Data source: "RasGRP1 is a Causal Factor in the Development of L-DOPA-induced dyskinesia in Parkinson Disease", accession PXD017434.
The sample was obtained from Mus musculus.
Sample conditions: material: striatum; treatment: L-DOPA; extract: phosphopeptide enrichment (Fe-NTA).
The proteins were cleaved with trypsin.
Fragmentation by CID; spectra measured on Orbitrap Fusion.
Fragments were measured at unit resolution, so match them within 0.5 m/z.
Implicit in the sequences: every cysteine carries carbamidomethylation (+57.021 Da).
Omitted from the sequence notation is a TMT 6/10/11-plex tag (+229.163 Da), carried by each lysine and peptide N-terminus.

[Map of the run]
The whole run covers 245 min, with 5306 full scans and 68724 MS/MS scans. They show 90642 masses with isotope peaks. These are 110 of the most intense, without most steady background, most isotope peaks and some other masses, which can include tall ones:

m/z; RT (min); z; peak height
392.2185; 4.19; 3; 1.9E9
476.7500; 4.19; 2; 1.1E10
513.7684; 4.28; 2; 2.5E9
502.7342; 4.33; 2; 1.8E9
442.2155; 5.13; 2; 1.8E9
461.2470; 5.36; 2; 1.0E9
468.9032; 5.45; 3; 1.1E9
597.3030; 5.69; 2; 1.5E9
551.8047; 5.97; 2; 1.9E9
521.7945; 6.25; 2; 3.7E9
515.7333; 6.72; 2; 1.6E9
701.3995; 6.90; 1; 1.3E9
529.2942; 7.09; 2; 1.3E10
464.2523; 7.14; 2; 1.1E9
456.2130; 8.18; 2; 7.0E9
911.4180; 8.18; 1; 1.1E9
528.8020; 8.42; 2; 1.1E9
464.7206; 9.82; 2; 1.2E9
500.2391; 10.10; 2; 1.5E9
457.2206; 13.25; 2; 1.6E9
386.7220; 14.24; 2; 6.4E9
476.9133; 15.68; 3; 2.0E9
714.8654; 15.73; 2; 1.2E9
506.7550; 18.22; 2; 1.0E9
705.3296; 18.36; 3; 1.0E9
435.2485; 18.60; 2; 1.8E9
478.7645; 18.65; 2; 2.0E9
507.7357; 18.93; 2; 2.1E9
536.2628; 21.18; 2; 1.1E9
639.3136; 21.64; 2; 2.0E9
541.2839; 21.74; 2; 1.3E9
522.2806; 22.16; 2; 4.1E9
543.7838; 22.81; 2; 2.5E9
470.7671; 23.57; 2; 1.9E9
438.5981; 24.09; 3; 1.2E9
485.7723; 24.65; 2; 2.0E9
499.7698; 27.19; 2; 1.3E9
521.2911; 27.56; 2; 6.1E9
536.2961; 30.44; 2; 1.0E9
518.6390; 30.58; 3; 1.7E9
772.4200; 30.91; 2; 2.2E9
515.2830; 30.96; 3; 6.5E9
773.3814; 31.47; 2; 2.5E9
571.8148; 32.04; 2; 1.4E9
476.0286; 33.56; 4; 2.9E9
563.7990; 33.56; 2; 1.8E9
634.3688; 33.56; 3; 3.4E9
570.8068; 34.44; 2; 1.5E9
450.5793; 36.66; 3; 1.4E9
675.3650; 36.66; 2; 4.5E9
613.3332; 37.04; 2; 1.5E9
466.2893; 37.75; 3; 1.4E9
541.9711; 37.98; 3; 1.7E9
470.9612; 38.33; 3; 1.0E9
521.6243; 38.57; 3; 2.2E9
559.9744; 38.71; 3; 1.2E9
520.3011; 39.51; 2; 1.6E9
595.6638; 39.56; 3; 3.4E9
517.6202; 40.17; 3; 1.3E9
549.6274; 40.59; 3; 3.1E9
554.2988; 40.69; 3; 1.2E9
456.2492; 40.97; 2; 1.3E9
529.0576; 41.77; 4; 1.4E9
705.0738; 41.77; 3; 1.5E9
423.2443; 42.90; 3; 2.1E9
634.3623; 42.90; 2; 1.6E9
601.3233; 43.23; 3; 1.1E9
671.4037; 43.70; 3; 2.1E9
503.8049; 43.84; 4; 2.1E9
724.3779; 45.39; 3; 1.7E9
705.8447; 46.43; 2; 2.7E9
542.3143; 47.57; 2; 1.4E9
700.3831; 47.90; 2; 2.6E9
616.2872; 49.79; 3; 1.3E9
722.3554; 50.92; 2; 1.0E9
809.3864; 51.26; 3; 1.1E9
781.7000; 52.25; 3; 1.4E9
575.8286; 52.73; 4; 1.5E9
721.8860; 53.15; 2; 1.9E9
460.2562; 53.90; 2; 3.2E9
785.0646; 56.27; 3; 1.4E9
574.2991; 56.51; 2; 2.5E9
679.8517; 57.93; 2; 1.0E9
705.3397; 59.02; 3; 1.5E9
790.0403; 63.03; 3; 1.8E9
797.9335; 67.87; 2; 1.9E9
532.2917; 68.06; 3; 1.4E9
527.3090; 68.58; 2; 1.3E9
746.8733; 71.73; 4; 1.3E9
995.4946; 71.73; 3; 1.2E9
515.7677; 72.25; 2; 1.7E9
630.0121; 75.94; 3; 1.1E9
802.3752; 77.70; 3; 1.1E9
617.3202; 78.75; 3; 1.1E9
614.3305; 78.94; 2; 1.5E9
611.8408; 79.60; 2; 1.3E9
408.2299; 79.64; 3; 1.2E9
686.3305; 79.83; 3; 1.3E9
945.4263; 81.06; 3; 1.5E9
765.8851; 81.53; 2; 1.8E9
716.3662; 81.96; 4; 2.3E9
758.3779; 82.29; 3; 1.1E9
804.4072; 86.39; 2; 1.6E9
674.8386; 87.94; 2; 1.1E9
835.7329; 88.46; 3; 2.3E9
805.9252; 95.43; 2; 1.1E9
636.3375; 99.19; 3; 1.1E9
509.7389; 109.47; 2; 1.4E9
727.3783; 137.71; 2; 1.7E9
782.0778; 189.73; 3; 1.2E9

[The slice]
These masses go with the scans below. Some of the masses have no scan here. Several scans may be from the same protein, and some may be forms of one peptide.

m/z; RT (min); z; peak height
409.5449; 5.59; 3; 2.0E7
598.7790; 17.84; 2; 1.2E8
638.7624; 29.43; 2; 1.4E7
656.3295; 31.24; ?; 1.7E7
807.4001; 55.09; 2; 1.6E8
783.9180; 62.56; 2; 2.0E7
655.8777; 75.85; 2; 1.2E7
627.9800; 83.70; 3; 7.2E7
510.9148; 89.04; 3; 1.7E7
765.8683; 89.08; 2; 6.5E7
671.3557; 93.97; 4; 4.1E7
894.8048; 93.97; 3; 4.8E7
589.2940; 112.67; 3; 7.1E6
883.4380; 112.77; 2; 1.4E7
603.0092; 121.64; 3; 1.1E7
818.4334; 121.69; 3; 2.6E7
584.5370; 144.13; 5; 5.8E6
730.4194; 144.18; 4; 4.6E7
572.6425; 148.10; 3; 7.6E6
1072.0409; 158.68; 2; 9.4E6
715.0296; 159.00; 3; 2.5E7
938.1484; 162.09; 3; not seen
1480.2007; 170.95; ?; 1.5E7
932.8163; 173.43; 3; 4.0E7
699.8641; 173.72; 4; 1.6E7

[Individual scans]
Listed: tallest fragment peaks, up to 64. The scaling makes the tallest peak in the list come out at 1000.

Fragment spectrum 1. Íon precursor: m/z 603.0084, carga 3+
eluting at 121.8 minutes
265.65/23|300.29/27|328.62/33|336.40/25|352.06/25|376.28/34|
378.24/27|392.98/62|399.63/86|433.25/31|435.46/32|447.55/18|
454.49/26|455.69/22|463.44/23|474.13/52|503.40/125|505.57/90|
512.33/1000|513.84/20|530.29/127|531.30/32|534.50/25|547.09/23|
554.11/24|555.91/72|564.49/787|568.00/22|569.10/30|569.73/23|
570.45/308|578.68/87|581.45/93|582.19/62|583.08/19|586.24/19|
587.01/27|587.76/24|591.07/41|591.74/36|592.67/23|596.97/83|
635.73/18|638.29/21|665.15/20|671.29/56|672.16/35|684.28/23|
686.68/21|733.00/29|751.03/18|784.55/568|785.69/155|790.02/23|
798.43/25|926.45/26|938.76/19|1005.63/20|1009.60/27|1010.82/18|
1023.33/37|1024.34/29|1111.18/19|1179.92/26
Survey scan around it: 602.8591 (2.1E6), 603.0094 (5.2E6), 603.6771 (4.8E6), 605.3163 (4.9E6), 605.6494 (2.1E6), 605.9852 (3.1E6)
Possible peptides: {"VITQIPGATS[+79.9663]PGK": "near certain"}
Source protein: G protein-regulated inducer of neurite outgrowth 1 (Gprin1, Q3UNH4)
Peak identities: 300.29 = y4-H3PO4^2+, 376.28 = y1, 399.63 = y5^2+, 433.25 = y2, 435.46 = y6^2+, 503.40 = y8-H2O^2+, 505.57 = b8^2+, 512.33 = y8^2+ or y3-H2O, 530.29 = y3, 531.30 = y3 isotope, 555.91 = b9^2+, 570.45 = parent-H3PO4^3+, 596.97 = parent-H2O^3+, 671.29 = b4, 784.55 = b5, 785.69 = b5 isotope, 798.43 = y5, 926.45 = y7, 1009.60 = b8, 1023.33 = y8, 1024.34 = y8 isotope

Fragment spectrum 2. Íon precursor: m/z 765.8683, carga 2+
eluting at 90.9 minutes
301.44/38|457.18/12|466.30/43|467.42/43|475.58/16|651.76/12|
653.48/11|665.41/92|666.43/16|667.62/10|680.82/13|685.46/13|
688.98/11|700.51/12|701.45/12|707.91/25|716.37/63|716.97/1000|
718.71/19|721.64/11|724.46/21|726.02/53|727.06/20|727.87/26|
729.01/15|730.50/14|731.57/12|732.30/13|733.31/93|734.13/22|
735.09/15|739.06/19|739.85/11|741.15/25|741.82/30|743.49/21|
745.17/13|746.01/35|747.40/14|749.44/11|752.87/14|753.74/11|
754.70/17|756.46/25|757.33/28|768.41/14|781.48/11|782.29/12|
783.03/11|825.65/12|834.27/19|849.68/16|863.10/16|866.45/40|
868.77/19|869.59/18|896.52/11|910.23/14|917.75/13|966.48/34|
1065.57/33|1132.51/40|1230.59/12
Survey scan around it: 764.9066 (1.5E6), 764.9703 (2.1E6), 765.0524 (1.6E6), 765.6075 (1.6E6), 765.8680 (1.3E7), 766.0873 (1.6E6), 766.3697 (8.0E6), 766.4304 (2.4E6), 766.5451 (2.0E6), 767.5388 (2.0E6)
Possible peptides: {"APS[+79.9663]WDAGAPPPR": "near certain"}
Source protein: G protein-regulated inducer of neurite outgrowth 1 (Gprin1, Q3UNH4)
Peak identities: 301.44 = b1, 466.30 = y4, 467.42 = b3-H3PO4, 653.48 = b4-H3PO4, 665.41 = y7, 666.43 = y7 isotope, 716.97 = parent-H3PO4^2+, 733.31 = b4-H2O, 734.13 = b4-H2O isotope, 768.41 = b5-H3PO4, 866.45 = b5, 896.52 = b7-H3PO4, 1065.57 = b8, 1132.51 = y11-H3PO4

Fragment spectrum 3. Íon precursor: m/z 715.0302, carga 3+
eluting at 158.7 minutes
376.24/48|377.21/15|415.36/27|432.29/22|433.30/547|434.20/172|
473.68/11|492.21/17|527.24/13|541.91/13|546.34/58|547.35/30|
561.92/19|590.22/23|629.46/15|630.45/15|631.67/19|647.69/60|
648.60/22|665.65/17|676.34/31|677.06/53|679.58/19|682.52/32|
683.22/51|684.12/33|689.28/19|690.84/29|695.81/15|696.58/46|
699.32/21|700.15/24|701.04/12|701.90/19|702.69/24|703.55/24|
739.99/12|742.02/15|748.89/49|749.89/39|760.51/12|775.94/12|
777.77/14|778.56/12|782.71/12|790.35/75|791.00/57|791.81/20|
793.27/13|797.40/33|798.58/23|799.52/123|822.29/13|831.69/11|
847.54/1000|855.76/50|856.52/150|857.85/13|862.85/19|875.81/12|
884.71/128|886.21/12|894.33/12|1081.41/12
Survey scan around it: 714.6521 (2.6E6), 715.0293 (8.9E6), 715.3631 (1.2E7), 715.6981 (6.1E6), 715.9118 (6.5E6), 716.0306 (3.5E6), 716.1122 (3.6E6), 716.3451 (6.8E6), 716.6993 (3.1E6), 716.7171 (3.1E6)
Possible peptides: {"AETVS[+79.9663]PGEVDAMTLGK": "very likely"}
Source protein: G protein-regulated inducer of neurite outgrowth 1 (Gprin1, Q3UNH4)
Peak identities: 376.24 = y1, 377.21 = y1 isotope, 415.36 = y2-H2O, 433.30 = y2, 434.20 = y2 isotope, 546.34 = y3, 683.22 = b11^2+, 699.32 = b5-H3PO4, 790.35 = b13-H2O^2+, 797.40 = b5, 799.52 = b13^2+, 884.71 = b15^2+

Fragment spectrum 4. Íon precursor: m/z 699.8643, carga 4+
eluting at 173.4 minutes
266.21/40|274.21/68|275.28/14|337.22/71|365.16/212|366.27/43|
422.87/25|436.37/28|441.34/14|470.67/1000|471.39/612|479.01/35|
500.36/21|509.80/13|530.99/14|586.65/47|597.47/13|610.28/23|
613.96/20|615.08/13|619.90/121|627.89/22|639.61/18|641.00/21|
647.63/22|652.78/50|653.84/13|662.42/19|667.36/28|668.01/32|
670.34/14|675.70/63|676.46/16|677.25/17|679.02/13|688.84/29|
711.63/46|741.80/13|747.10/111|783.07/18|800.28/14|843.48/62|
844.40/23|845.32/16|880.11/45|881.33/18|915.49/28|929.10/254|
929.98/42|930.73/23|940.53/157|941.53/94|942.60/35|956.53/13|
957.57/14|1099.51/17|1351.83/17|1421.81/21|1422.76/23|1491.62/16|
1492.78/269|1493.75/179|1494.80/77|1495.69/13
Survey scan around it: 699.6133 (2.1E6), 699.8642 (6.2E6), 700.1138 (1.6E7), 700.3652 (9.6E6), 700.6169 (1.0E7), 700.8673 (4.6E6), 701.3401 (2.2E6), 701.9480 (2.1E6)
Possible peptides: {"SVATGPMT[+79.9663]PQAAAPPAVPPVFPEVR": "toss-up", "SVAT[+79.9663]GPMTPQAAAPPAVPPVFPEVR": "long shot", "S[+79.9663]VATGPMTPQAAAPPAVPPVFPEVR": "long shot"}
Source protein: G protein-regulated inducer of neurite outgrowth 1 (Gprin1, Q3UNH4)
Peak identities (top candidate): 274.21 = y2, 470.67 = y8^2+, 500.36 = y4, 652.78 = y12^2+, 711.63 = b12^2+, 747.10 = b13^2+, 843.48 = y7, 844.40 = y7 isotope, 929.10 = b17^2+, 940.53 = y8, 941.53 = y8 isotope, 956.53 = b8-H3PO4, 1421.81 = b12, 1422.76 = b12 isotope, 1492.78 = b13, 1493.75 = b13 isotope

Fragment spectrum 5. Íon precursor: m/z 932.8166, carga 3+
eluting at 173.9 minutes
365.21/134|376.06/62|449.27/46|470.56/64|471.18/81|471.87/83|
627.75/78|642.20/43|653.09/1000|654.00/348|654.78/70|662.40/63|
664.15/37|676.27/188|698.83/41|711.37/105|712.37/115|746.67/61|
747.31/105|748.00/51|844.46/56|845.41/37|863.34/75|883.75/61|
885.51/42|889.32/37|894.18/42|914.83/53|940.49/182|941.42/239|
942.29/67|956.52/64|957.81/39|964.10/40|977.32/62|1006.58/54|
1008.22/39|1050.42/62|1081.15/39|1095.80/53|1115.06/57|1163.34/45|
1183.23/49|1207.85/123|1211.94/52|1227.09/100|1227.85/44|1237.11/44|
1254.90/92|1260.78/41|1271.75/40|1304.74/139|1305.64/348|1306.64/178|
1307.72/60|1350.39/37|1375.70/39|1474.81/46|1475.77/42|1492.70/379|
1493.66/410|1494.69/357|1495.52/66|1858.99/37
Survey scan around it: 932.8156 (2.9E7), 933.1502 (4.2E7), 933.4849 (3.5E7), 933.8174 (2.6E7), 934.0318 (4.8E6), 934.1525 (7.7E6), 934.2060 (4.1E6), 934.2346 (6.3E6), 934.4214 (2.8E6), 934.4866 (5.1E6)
Possible peptides: {"SVATGPMT[+79.9663]PQAAAPPAVPPVFPEVR": "likely", "SVAT[+79.9663]GPMTPQAAAPPAVPPVFPEVR": "long shot", "S[+79.9663]VATGPMTPQAAAPPAVPPVFPEVR": "long shot"}
Source protein: G protein-regulated inducer of neurite outgrowth 1 (Gprin1, Q3UNH4)
Peak identities (top candidate): 471.18 = y8^2+, 653.09 = y12^2+, 662.40 = b12-H3PO4^2+, 676.27 = b11^2+, 711.37 = b12^2+, 747.31 = b13^2+, 940.49 = y8, 956.52 = b8-H3PO4, 1207.85 = y11, 1304.74 = y12, 1375.70 = y13, 1492.70 = b13, 1493.66 = b13 isotope

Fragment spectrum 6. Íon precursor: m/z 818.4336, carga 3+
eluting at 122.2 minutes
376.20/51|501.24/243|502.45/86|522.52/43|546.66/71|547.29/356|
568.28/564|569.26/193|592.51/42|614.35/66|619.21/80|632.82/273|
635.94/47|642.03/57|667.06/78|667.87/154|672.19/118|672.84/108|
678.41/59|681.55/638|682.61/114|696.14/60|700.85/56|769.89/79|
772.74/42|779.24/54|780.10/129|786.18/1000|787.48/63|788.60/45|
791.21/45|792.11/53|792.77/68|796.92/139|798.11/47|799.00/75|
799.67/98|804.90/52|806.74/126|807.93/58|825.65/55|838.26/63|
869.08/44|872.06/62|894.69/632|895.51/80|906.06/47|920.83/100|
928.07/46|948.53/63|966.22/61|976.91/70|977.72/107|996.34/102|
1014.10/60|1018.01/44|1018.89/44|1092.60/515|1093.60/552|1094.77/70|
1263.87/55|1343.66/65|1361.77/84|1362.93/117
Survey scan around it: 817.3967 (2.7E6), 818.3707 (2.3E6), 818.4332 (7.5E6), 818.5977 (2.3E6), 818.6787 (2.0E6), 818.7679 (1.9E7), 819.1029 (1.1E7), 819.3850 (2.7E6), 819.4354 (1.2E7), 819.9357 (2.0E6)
Possible peptides: {"RLSPPGGSGS[+79.9663]GVPGGGPLLPTAGR": "toss-up", "RLSPPGGS[+79.9663]GSGVPGGGPLLPTAGR": "long shot", "RLS[+79.9663]PPGGSGSGVPGGGPLLPTAGR": "long shot"}
Source protein: Neuroligin-2 (Nlgn2, Q69ZK9)
Peak identities (top candidate): 501.24 = y5, 547.29 = y12^2+, 568.28 = b3-H2O, 569.26 = b3-H2O isotope, 614.35 = y6, 632.82 = b12-H3PO4^2+, 672.19 = b12-H2O^2+, 681.55 = b12^2+, 786.18 = parent-H3PO4^3+, 894.69 = b7, 895.51 = b7 isotope, 920.83 = b18^2+, 928.07 = b19-H3PO4^2+, 1092.60 = y12, 1343.66 = b12-H2O, 1361.77 = b12

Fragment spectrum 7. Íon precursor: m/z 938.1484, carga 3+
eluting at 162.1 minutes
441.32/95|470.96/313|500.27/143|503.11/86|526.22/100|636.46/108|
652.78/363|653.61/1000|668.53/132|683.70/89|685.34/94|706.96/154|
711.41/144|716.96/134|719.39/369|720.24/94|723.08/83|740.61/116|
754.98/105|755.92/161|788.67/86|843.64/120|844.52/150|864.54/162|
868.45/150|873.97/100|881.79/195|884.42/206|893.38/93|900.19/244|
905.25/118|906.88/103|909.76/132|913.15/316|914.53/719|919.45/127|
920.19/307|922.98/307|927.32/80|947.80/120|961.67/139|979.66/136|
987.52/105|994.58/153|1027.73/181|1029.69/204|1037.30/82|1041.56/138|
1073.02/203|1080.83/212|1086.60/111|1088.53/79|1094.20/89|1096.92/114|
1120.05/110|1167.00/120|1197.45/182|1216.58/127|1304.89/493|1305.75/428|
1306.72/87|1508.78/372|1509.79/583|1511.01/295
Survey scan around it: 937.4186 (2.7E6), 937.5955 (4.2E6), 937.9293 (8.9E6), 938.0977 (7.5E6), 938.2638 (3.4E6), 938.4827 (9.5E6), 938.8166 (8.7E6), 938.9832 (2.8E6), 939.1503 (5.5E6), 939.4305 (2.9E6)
Possible peptides: {"SVATGPM[+15.9949]T[+79.9663]PQAAAPPAVPPVFPEVR": "long shot", "S[+79.9663]VATGPM[+15.9949]TPQAAAPPAVPPVFPEVR": "long shot", "SVAT[+79.9663]GPM[+15.9949]TPQAAAPPAVPPVFPEVR": "long shot"}
Source protein: G protein-regulated inducer of neurite outgrowth 1 (Gprin1, Q3UNH4)
Peak identities (top candidate): 470.96 = y8^2+, 500.27 = y4, 652.78 = y12^2+, 719.39 = b12^2+, 1304.89 = y12, 1305.75 = y12 isotope, 1508.78 = b13

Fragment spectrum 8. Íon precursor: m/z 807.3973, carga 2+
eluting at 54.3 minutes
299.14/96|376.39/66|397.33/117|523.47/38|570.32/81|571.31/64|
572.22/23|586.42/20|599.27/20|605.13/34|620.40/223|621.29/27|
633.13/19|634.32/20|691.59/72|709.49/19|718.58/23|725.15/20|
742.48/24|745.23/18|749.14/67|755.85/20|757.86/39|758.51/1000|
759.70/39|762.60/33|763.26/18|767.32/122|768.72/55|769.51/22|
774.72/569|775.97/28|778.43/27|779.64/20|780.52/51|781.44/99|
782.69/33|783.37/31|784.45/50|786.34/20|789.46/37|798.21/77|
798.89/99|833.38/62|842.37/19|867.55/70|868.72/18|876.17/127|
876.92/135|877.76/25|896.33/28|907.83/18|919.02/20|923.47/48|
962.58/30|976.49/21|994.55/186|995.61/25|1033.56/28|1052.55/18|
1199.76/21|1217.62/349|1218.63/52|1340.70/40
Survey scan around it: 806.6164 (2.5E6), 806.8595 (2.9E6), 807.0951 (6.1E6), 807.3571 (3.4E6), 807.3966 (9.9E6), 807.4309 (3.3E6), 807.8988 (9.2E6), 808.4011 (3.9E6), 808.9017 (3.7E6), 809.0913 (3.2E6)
Possible peptides: {"S[+79.9663]PSAEAAAPPPGPR": "near certain"}
Source protein: G protein-regulated inducer of neurite outgrowth 1 (Gprin1, Q3UNH4)
Peak identities: 397.33 = b1, 523.47 = y5, 620.40 = y6, 621.29 = y6 isotope, 634.32 = b4-H2O, 691.59 = y7, 758.51 = parent-H3PO4^2+, 762.60 = y8, 781.44 = b5, 923.47 = b7, 962.58 = y10, 976.49 = b8-H2O, 994.55 = b8, 995.61 = b8 isotope, 1033.56 = y11, 1199.76 = y13-H2O, 1217.62 = y13, 1218.63 = y13 isotope

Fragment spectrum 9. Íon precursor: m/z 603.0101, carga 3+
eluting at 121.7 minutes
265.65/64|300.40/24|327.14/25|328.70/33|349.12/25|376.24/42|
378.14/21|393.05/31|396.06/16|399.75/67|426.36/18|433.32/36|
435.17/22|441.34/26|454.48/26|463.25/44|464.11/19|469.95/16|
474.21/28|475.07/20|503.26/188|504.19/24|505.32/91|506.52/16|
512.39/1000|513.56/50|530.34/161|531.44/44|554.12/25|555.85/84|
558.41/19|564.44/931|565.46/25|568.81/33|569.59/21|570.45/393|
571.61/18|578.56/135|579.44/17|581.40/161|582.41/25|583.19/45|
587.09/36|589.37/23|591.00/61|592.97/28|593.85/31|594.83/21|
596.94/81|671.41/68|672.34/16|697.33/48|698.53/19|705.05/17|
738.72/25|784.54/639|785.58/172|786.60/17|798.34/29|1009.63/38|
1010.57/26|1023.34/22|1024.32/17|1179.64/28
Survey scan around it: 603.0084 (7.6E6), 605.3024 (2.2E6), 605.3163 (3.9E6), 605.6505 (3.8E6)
Same precursor as scan 1 and at about the same time. Recurring here: that scan's b8^2+, b9^2+, y1, y2, y3, y5, y5^2+ and y6^2+.
Possible peptides: {"VITQIPGATS[+79.9663]PGK": "near certain"}
Source protein: G protein-regulated inducer of neurite outgrowth 1 (Gprin1, Q3UNH4)
Peak identities: 265.65 = y3^2+, 349.12 = y4^2+, 376.24 = y1, 399.75 = y5^2+, 433.32 = y2, 435.17 = y6^2+, 441.34 = b6^2+, 463.25 = y8-H3PO4^2+, 503.26 = y8-H2O^2+, 505.32 = b8^2+, 512.39 = y8^2+, 530.34 = y3, 531.44 = y3 isotope, 555.85 = b9^2+, 568.81 = y9^2+, 570.45 = parent-H3PO4^3+, 596.94 = parent-H2O^3+, 671.41 = b4, 672.34 = b4 isotope, 697.33 = y4, 698.53 = y4 isotope, 784.54 = b5, 785.58 = b5 isotope, 798.34 = y5, 1009.63 = b8, 1010.57 = b8 isotope, 1179.64 = b10-H3PO4

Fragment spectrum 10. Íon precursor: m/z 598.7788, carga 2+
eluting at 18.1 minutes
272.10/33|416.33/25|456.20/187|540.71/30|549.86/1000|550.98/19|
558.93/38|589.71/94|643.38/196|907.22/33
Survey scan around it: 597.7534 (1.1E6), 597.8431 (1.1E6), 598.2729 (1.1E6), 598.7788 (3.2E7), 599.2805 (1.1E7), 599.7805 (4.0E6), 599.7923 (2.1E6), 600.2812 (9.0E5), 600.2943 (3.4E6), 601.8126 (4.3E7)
Possible peptides: {"ADSAS[+79.9663]PSPR": "likely", "ADS[+79.9663]ASPSPR": "long shot"}
Source protein: G protein-regulated inducer of neurite outgrowth 1 (Gprin1, Q3UNH4)
Peak identities (top candidate): 272.10 = y2, 416.33 = b2, 456.20 = y4, 549.86 = parent-H3PO4^2+, 589.71 = parent-H2O^2+, 643.38 = b5-H3PO4, 907.22 = b7-H2O

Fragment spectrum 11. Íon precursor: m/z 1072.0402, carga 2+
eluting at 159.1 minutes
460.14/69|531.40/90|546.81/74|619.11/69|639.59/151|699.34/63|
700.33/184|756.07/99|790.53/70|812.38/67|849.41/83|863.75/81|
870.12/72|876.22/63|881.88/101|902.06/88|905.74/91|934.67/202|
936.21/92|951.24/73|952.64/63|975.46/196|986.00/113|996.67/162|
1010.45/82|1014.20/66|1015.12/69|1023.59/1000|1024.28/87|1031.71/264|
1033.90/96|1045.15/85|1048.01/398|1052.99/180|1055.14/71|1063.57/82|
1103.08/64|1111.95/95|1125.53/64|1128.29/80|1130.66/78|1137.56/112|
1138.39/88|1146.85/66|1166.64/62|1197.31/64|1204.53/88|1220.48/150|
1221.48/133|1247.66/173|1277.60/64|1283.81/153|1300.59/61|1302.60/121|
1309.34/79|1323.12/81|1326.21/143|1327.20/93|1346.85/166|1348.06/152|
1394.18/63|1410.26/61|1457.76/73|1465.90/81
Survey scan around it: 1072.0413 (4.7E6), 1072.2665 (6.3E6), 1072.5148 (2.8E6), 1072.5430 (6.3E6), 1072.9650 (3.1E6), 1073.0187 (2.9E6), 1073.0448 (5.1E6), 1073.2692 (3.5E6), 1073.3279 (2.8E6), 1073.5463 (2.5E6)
Possible peptides: {"AETVS[+79.9663]PGEVDAMTLGK": "very likely"}
Source protein: G protein-regulated inducer of neurite outgrowth 1 (Gprin1, Q3UNH4)
Peak identities: 531.40 = b3, 699.34 = b5-H3PO4, 849.41 = y6, 876.22 = b6-H2O, 1063.57 = y8, 1346.85 = y11

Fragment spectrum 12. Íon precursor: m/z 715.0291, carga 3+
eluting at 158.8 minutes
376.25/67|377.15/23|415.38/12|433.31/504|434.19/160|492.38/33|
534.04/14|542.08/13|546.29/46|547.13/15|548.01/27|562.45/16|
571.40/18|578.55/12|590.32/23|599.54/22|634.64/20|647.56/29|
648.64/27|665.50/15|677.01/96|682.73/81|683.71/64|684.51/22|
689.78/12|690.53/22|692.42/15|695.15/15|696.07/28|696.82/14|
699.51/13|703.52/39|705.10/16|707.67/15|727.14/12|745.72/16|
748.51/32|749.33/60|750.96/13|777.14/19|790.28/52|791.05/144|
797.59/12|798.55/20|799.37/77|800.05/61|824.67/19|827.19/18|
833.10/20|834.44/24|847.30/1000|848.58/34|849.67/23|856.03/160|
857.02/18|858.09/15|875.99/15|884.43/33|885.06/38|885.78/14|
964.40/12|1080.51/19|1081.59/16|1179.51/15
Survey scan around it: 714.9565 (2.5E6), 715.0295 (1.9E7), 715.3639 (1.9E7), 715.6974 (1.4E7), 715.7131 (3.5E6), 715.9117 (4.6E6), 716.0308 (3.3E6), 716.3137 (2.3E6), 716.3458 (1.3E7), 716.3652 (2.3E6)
The same precursor as scan 3 and at about the same time. The peaks in common include scan 3's b13^2+, b15^2+, y1, y2 and y3.
Possible peptides: {"AETVS[+79.9663]PGEVDAMTLGK": "very likely", "AET[+79.9663]VSPGEVDAMTLGK": "long shot"}
Source protein: G protein-regulated inducer of neurite outgrowth 1 (Gprin1, Q3UNH4)
Peak identities (top candidate): 376.25 = y1, 377.15 = y1 isotope, 433.31 = y2, 434.19 = y2 isotope, 546.29 = y3, 547.13 = y3 isotope, 590.32 = b9^2+, 647.56 = y4, 682.73 = parent-H3PO4^3+, 799.37 = b13^2+, 847.30 = b14-H2O^2+, 856.03 = b14^2+, 884.43 = b15^2+

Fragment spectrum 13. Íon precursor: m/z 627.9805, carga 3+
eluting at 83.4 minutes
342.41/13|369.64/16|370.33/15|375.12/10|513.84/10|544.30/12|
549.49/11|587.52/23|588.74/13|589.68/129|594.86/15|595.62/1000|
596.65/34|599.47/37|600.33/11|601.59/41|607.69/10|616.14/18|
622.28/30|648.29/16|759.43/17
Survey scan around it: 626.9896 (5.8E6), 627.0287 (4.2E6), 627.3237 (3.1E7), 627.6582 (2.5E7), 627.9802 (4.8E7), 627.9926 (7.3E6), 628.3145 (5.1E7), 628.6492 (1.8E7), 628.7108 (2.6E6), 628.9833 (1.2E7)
Possible peptides: {"ERPGS[+79.9663]TGEGDLVSLR": "likely", "ERPGST[+79.9663]GEGDLVSLR": "long shot"}
Source protein: G protein-regulated inducer of neurite outgrowth 1 (Gprin1, Q3UNH4)
Peak identities (top candidate): 587.52 = y5, 595.62 = parent-H3PO4^3+, 599.47 = b10-H3PO4^2+, 622.28 = parent-H2O^3+

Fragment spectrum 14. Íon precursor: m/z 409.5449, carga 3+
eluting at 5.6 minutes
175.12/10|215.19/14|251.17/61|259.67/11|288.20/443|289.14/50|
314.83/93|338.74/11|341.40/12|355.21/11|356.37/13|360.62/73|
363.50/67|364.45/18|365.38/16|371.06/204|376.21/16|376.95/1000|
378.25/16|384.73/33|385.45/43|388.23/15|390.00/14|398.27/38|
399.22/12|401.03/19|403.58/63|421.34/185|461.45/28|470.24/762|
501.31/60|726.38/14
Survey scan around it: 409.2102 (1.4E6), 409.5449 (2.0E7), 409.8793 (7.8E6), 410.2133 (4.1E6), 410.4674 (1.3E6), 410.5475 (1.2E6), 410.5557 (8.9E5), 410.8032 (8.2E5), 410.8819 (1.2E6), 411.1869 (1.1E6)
Possible peptides: {"RDS[+79.9663]RDIR": "likely"}
Source protein: Nuclear receptor coactivator 5 (Ncoa5, Q91W39), if the peptide is right
Peak identities: 251.17 = b2^2+, 288.20 = y2, 314.83 = y5-H3PO4^2+, 376.95 = parent-H3PO4^3+, 421.34 = y6^2+ or b5-H3PO4^2+, 461.45 = b5-H2O^2+, 470.24 = b5^2+, 501.31 = b2

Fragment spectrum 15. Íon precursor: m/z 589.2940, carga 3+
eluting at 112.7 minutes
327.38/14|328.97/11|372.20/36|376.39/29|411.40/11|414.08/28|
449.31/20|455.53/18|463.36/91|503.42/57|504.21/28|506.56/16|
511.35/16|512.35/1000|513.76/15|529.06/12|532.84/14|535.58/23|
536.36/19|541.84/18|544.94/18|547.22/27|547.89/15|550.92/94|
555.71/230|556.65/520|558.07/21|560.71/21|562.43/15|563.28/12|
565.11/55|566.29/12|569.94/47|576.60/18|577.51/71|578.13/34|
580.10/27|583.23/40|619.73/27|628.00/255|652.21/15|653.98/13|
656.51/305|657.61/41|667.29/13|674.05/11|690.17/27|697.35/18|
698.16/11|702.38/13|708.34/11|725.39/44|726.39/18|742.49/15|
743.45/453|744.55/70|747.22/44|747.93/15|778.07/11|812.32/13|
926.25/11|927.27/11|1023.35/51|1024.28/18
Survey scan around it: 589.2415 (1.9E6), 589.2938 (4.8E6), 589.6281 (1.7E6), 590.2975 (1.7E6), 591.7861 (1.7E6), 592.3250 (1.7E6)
Possible peptides: {"VDIVSPGGDNAGS[+79.9663]LR": "near certain"}
Source protein: G protein-regulated inducer of neurite outgrowth 1 (Gprin1, Q3UNH4)
Peak identities: 463.36 = y10-H3PO4^2+, 512.35 = y4 or y10^2+, 535.58 = b9^2+, 555.71 = y11^2+, 556.65 = parent-H3PO4^3+, 583.23 = y5, 628.00 = b11^2+, 656.51 = b4 or b12^2+, 725.39 = b5-H2O, 726.39 = b5-H2O isotope, 743.45 = b5, 744.55 = b5 isotope, 1023.35 = y10, 1024.28 = y10 isotope

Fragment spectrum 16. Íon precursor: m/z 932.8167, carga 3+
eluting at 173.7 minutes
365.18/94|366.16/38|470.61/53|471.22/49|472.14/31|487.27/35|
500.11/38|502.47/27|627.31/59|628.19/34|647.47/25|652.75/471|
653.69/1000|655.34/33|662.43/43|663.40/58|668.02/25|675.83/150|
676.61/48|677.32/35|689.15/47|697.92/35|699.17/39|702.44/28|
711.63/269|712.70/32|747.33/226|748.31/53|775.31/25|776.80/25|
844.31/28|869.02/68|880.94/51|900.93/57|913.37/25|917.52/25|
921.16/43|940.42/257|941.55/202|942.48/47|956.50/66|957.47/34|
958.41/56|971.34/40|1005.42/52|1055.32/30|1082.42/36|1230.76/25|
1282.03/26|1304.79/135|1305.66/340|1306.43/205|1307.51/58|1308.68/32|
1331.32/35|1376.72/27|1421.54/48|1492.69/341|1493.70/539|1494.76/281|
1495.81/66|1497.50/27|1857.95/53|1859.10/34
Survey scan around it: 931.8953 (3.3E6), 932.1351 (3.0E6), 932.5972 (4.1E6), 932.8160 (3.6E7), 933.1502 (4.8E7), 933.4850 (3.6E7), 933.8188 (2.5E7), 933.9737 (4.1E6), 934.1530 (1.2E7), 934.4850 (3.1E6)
Possible peptides: {"SVATGPMT[+79.9663]PQAAAPPAVPPVFPEVR": "likely", "SVAT[+79.9663]GPMTPQAAAPPAVPPVFPEVR": "long shot"}
Source protein: G protein-regulated inducer of neurite outgrowth 1 (Gprin1, Q3UNH4)
Peak identities (top candidate): 487.27 = b3, 500.11 = y4, 627.31 = b5-H2O, 647.47 = y5, 652.75 = y12^2+, 662.43 = b12-H3PO4^2+, 675.83 = b11^2+, 697.92 = b13-H3PO4^2+, 702.44 = b12-H2O^2+, 711.63 = b12^2+, 747.33 = b13^2+, 940.42 = y8, 956.50 = b8-H3PO4, 957.47 = b8-H3PO4 isotope, 1304.79 = y12, 1421.54 = b12, 1492.69 = b13

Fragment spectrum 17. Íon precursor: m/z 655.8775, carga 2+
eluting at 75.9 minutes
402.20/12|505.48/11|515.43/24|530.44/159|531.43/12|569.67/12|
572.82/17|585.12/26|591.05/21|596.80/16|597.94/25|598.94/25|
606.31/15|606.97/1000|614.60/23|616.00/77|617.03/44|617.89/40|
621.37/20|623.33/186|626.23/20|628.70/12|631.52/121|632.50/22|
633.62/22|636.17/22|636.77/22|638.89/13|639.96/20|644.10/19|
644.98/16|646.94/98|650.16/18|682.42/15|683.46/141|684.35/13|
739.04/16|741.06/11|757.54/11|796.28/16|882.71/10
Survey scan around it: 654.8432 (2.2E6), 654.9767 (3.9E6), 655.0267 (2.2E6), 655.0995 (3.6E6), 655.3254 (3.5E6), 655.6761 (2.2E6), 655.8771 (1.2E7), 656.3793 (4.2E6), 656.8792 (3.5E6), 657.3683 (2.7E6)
Possible peptides: {"TALVS[+79.9663]PGK": "near certain"}
Source protein: G protein-regulated inducer of neurite outgrowth 1 (Gprin1, Q3UNH4)
Peak identities: 515.43 = b3, 530.44 = y3, 531.43 = y3 isotope, 606.97 = parent-H3PO4^2+, 614.60 = b4, 646.94 = parent-H2O^2+, 683.46 = b5-H3PO4, 684.35 = b5-H3PO4 isotope

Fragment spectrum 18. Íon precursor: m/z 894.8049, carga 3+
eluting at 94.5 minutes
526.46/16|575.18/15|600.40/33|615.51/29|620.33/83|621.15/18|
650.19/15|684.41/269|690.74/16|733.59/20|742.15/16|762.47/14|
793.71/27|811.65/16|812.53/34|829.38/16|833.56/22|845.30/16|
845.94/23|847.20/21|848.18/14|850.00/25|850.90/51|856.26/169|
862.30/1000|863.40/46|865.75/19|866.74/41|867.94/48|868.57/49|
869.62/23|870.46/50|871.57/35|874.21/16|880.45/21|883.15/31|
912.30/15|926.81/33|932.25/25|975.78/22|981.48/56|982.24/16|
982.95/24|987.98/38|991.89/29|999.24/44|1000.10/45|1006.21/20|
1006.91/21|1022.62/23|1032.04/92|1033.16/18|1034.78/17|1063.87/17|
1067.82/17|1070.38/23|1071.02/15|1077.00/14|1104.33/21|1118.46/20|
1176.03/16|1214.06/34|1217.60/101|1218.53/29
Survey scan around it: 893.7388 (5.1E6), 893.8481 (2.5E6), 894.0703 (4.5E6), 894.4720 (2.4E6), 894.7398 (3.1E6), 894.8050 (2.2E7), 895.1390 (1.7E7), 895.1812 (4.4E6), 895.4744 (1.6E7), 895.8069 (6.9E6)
Possible peptides: {"DLAAAAAQKS[+79.9663]PSAEAAAPPPGPR": "near certain"}
Source protein: G protein-regulated inducer of neurite outgrowth 1 (Gprin1, Q3UNH4)
Peak identities: 620.33 = y6, 621.15 = y6 isotope, 684.41 = b10-H3PO4^2+ or y14-NH3^2+, 833.56 = y9, 862.30 = parent-H3PO4^3+, 982.95 = b17-H3PO4^2+, 1032.04 = b17^2+, 1217.60 = y13, 1218.53 = y13 isotope

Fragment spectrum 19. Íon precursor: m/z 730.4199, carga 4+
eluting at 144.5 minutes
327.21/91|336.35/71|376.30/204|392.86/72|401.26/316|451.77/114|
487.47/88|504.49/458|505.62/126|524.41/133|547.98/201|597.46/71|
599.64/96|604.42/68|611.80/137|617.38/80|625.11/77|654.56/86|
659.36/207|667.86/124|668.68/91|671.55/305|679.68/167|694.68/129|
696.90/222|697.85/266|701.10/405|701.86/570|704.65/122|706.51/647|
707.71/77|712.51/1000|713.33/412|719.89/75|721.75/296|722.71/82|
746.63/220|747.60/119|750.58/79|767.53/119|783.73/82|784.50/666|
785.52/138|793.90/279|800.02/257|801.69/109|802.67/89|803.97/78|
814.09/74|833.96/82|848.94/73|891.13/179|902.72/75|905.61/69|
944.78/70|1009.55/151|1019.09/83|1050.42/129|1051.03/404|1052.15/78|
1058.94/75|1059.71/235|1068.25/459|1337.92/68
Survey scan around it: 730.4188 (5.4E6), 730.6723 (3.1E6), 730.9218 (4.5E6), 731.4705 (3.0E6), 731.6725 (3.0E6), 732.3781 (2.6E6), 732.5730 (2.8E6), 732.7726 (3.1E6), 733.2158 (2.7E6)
Relative to scan 9, the neutral mass is about 1111.64 Da heavier. The peaks in common include scan 9's b4, b5, b8 and y1. Moved by the same mass, divided by the ion's charge: scan 9's y8^2+ to 1068.25 (y16^2+ here).
Possible peptides: {"VITQIPGATS[+79.9663]PGKVETPSLQK": "very likely", "VITQIPGAT[+79.9663]SPGKVETPSLQK": "long shot"}
Source protein: G protein-regulated inducer of neurite outgrowth 1 (Gprin1, Q3UNH4)
Peak identities (top candidate): 336.35 = b4^2+, 376.30 = y1, 401.26 = y5^2+, 451.77 = y6^2+, 504.49 = y2, 505.62 = y2 isotope, 617.38 = y3, 667.86 = b12-H3PO4^2+, 671.55 = b4, 704.65 = y4, 712.51 = y16^3+, 767.53 = b5-NH3, 784.50 = b5, 785.52 = b5 isotope, 801.69 = y5, 902.72 = y6, 944.78 = b14^2+, 1009.55 = b8, 1068.25 = y16^2+

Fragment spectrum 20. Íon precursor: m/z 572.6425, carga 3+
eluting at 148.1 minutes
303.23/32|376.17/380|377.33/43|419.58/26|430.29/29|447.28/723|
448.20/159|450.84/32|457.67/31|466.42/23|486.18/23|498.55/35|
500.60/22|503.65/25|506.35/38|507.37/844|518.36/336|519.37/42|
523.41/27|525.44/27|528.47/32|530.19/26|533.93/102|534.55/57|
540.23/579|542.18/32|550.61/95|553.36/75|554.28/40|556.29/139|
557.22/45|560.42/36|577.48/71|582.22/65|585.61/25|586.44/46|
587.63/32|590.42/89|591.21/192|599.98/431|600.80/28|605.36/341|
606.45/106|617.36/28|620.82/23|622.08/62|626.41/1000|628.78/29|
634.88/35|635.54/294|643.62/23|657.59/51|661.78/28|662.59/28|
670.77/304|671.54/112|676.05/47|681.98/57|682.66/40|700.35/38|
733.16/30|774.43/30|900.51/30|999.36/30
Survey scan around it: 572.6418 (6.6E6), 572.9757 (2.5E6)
Possible peptides: {"SLGTWGS[+79.9663]LSAAK": "likely", "SLGT[+79.9663]WGSLSAAK": "long shot"}
Source protein: G protein-regulated inducer of neurite outgrowth 1 (Gprin1, Q3UNH4)
Peak identities (top candidate): 376.17 = y1, 377.33 = y1 isotope, 447.28 = y2, 448.20 = y2 isotope, 507.37 = b8-H3PO4^2+, 518.36 = y3, 519.37 = y3 isotope, 540.23 = parent-H3PO4^3+, 550.61 = b9-H3PO4^2+, 591.21 = b9-H2O^2+ or b9-NH3^2+, 599.98 = b9^2+, 605.36 = y4, 606.45 = y4 isotope, 626.41 = b10-H2O^2+, 635.54 = b10^2+, 670.77 = b11^2+, 774.43 = b5, 900.51 = b7-H3PO4

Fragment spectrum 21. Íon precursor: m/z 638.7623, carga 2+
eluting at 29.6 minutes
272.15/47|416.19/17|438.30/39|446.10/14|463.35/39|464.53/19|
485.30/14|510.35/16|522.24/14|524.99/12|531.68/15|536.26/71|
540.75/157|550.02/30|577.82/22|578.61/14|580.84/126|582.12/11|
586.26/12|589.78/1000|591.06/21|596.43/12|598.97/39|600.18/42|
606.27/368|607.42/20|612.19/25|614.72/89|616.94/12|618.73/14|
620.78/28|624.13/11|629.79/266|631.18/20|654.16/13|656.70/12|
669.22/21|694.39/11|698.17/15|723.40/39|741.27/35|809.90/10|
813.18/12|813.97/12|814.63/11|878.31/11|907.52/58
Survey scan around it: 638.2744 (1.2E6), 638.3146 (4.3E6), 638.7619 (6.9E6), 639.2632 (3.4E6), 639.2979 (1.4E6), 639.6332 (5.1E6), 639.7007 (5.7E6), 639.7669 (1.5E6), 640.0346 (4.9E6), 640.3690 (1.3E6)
Possible peptides: {"ADS[+79.9663]ASPS[+79.9663]PR": "near certain"}
Source protein: G protein-regulated inducer of neurite outgrowth 1 (Gprin1, Q3UNH4)
Peak identities: 272.15 = y2, 438.30 = y4-H3PO4, 485.30 = b3-H3PO4, 536.26 = y4, 589.78 = parent-H3PO4^2+, 606.27 = y5-NH3, 607.42 = y5-NH3 isotope, 629.79 = parent-H2O^2+, 723.40 = b5-H2O, 741.27 = b5, 878.31 = y8-H3PO4, 907.52 = b7-H3PO4

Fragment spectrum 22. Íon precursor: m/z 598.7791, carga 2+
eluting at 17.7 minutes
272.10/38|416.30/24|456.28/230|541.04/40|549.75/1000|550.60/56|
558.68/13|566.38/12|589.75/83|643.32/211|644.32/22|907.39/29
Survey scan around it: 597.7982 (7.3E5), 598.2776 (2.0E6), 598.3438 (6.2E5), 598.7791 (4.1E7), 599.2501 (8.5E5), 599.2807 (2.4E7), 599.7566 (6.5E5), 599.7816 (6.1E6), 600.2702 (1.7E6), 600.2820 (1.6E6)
Possible peptides: {"ADSAS[+79.9663]PSPR": "likely", "ADS[+79.9663]ASPSPR": "long shot"}
Source protein: G protein-regulated inducer of neurite outgrowth 1 (Gprin1, Q3UNH4)
Peak identities (top candidate): 272.10 = y2, 416.30 = b2, 456.28 = y4, 549.75 = parent-H3PO4^2+, 589.75 = parent-H2O^2+, 643.32 = b5-H3PO4, 644.32 = b5-H3PO4 isotope, 907.39 = b7-H2O

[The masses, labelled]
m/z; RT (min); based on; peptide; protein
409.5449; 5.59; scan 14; RDS[+79.9663]RDIR (uncertain); Ncoa5, if the peptide is right
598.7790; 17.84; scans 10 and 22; ADSAS[+79.9663]PSPR (site uncertain); Gprin1
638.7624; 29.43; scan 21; ADS[+79.9663]ASPS[+79.9663]PR; Gprin1
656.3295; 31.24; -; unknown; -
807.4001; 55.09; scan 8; S[+79.9663]PSAEAAAPPPGPR; Gprin1
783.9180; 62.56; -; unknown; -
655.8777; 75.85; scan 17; TALVS[+79.9663]PGK; Gprin1
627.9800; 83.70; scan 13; ERPGS[+79.9663]TGEGDLVSLR (site uncertain); Gprin1
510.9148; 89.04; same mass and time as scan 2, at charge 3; APS[+79.9663]WDAGAPPPR; Gprin1
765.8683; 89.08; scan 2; APS[+79.9663]WDAGAPPPR; Gprin1
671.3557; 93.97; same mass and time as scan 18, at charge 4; DLAAAAAQKS[+79.9663]PSAEAAAPPPGPR; Gprin1
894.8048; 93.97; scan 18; DLAAAAAQKS[+79.9663]PSAEAAAPPPGPR; Gprin1
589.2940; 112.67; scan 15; VDIVSPGGDNAGS[+79.9663]LR; Gprin1
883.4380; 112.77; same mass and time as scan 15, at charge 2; VDIVSPGGDNAGS[+79.9663]LR; Gprin1
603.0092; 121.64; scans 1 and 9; VITQIPGATS[+79.9663]PGK; Gprin1
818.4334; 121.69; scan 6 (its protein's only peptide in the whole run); RLSPPGGSGS[+79.9663]GVPGGGPLLPTAGR (site uncertain); Nlgn2 (rests on one peptide)
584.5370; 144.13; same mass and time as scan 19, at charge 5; VITQIPGATS[+79.9663]PGKVETPSLQK (site uncertain); Gprin1
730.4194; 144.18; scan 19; VITQIPGATS[+79.9663]PGKVETPSLQK (site uncertain); Gprin1
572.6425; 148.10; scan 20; SLGTWGS[+79.9663]LSAAK (site uncertain); Gprin1
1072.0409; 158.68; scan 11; AETVS[+79.9663]PGEVDAMTLGK; Gprin1
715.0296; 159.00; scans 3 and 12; AETVS[+79.9663]PGEVDAMTLGK; Gprin1
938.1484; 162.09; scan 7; SVATGPM[+15.9949]T[+79.9663]PQAAAPPAVPPVFPEVR (site uncertain); Gprin1
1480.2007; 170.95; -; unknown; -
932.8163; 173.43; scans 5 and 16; SVATGPMT[+79.9663]PQAAAPPAVPPVFPEVR (site uncertain); Gprin1
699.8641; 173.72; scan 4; SVATGPMT[+79.9663]PQAAAPPAVPPVFPEVR (site uncertain); Gprin1

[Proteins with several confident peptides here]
- Scans 1, 2, 3, 4, 5, 7, 8, 9, 10, 11, 12, 13, 15, 16, 17, 18, 19, 20, 21 and 22: 12 peptides of G protein-regulated inducer of neurite outgrowth 1 (Gprin1, Q3UNH4). These scans cover residues 178-192, 215-229, 440-451, 491-506, 515-522, 567-587, 616-624, 682-704, 712-723 and 788-812 of its 932 residues.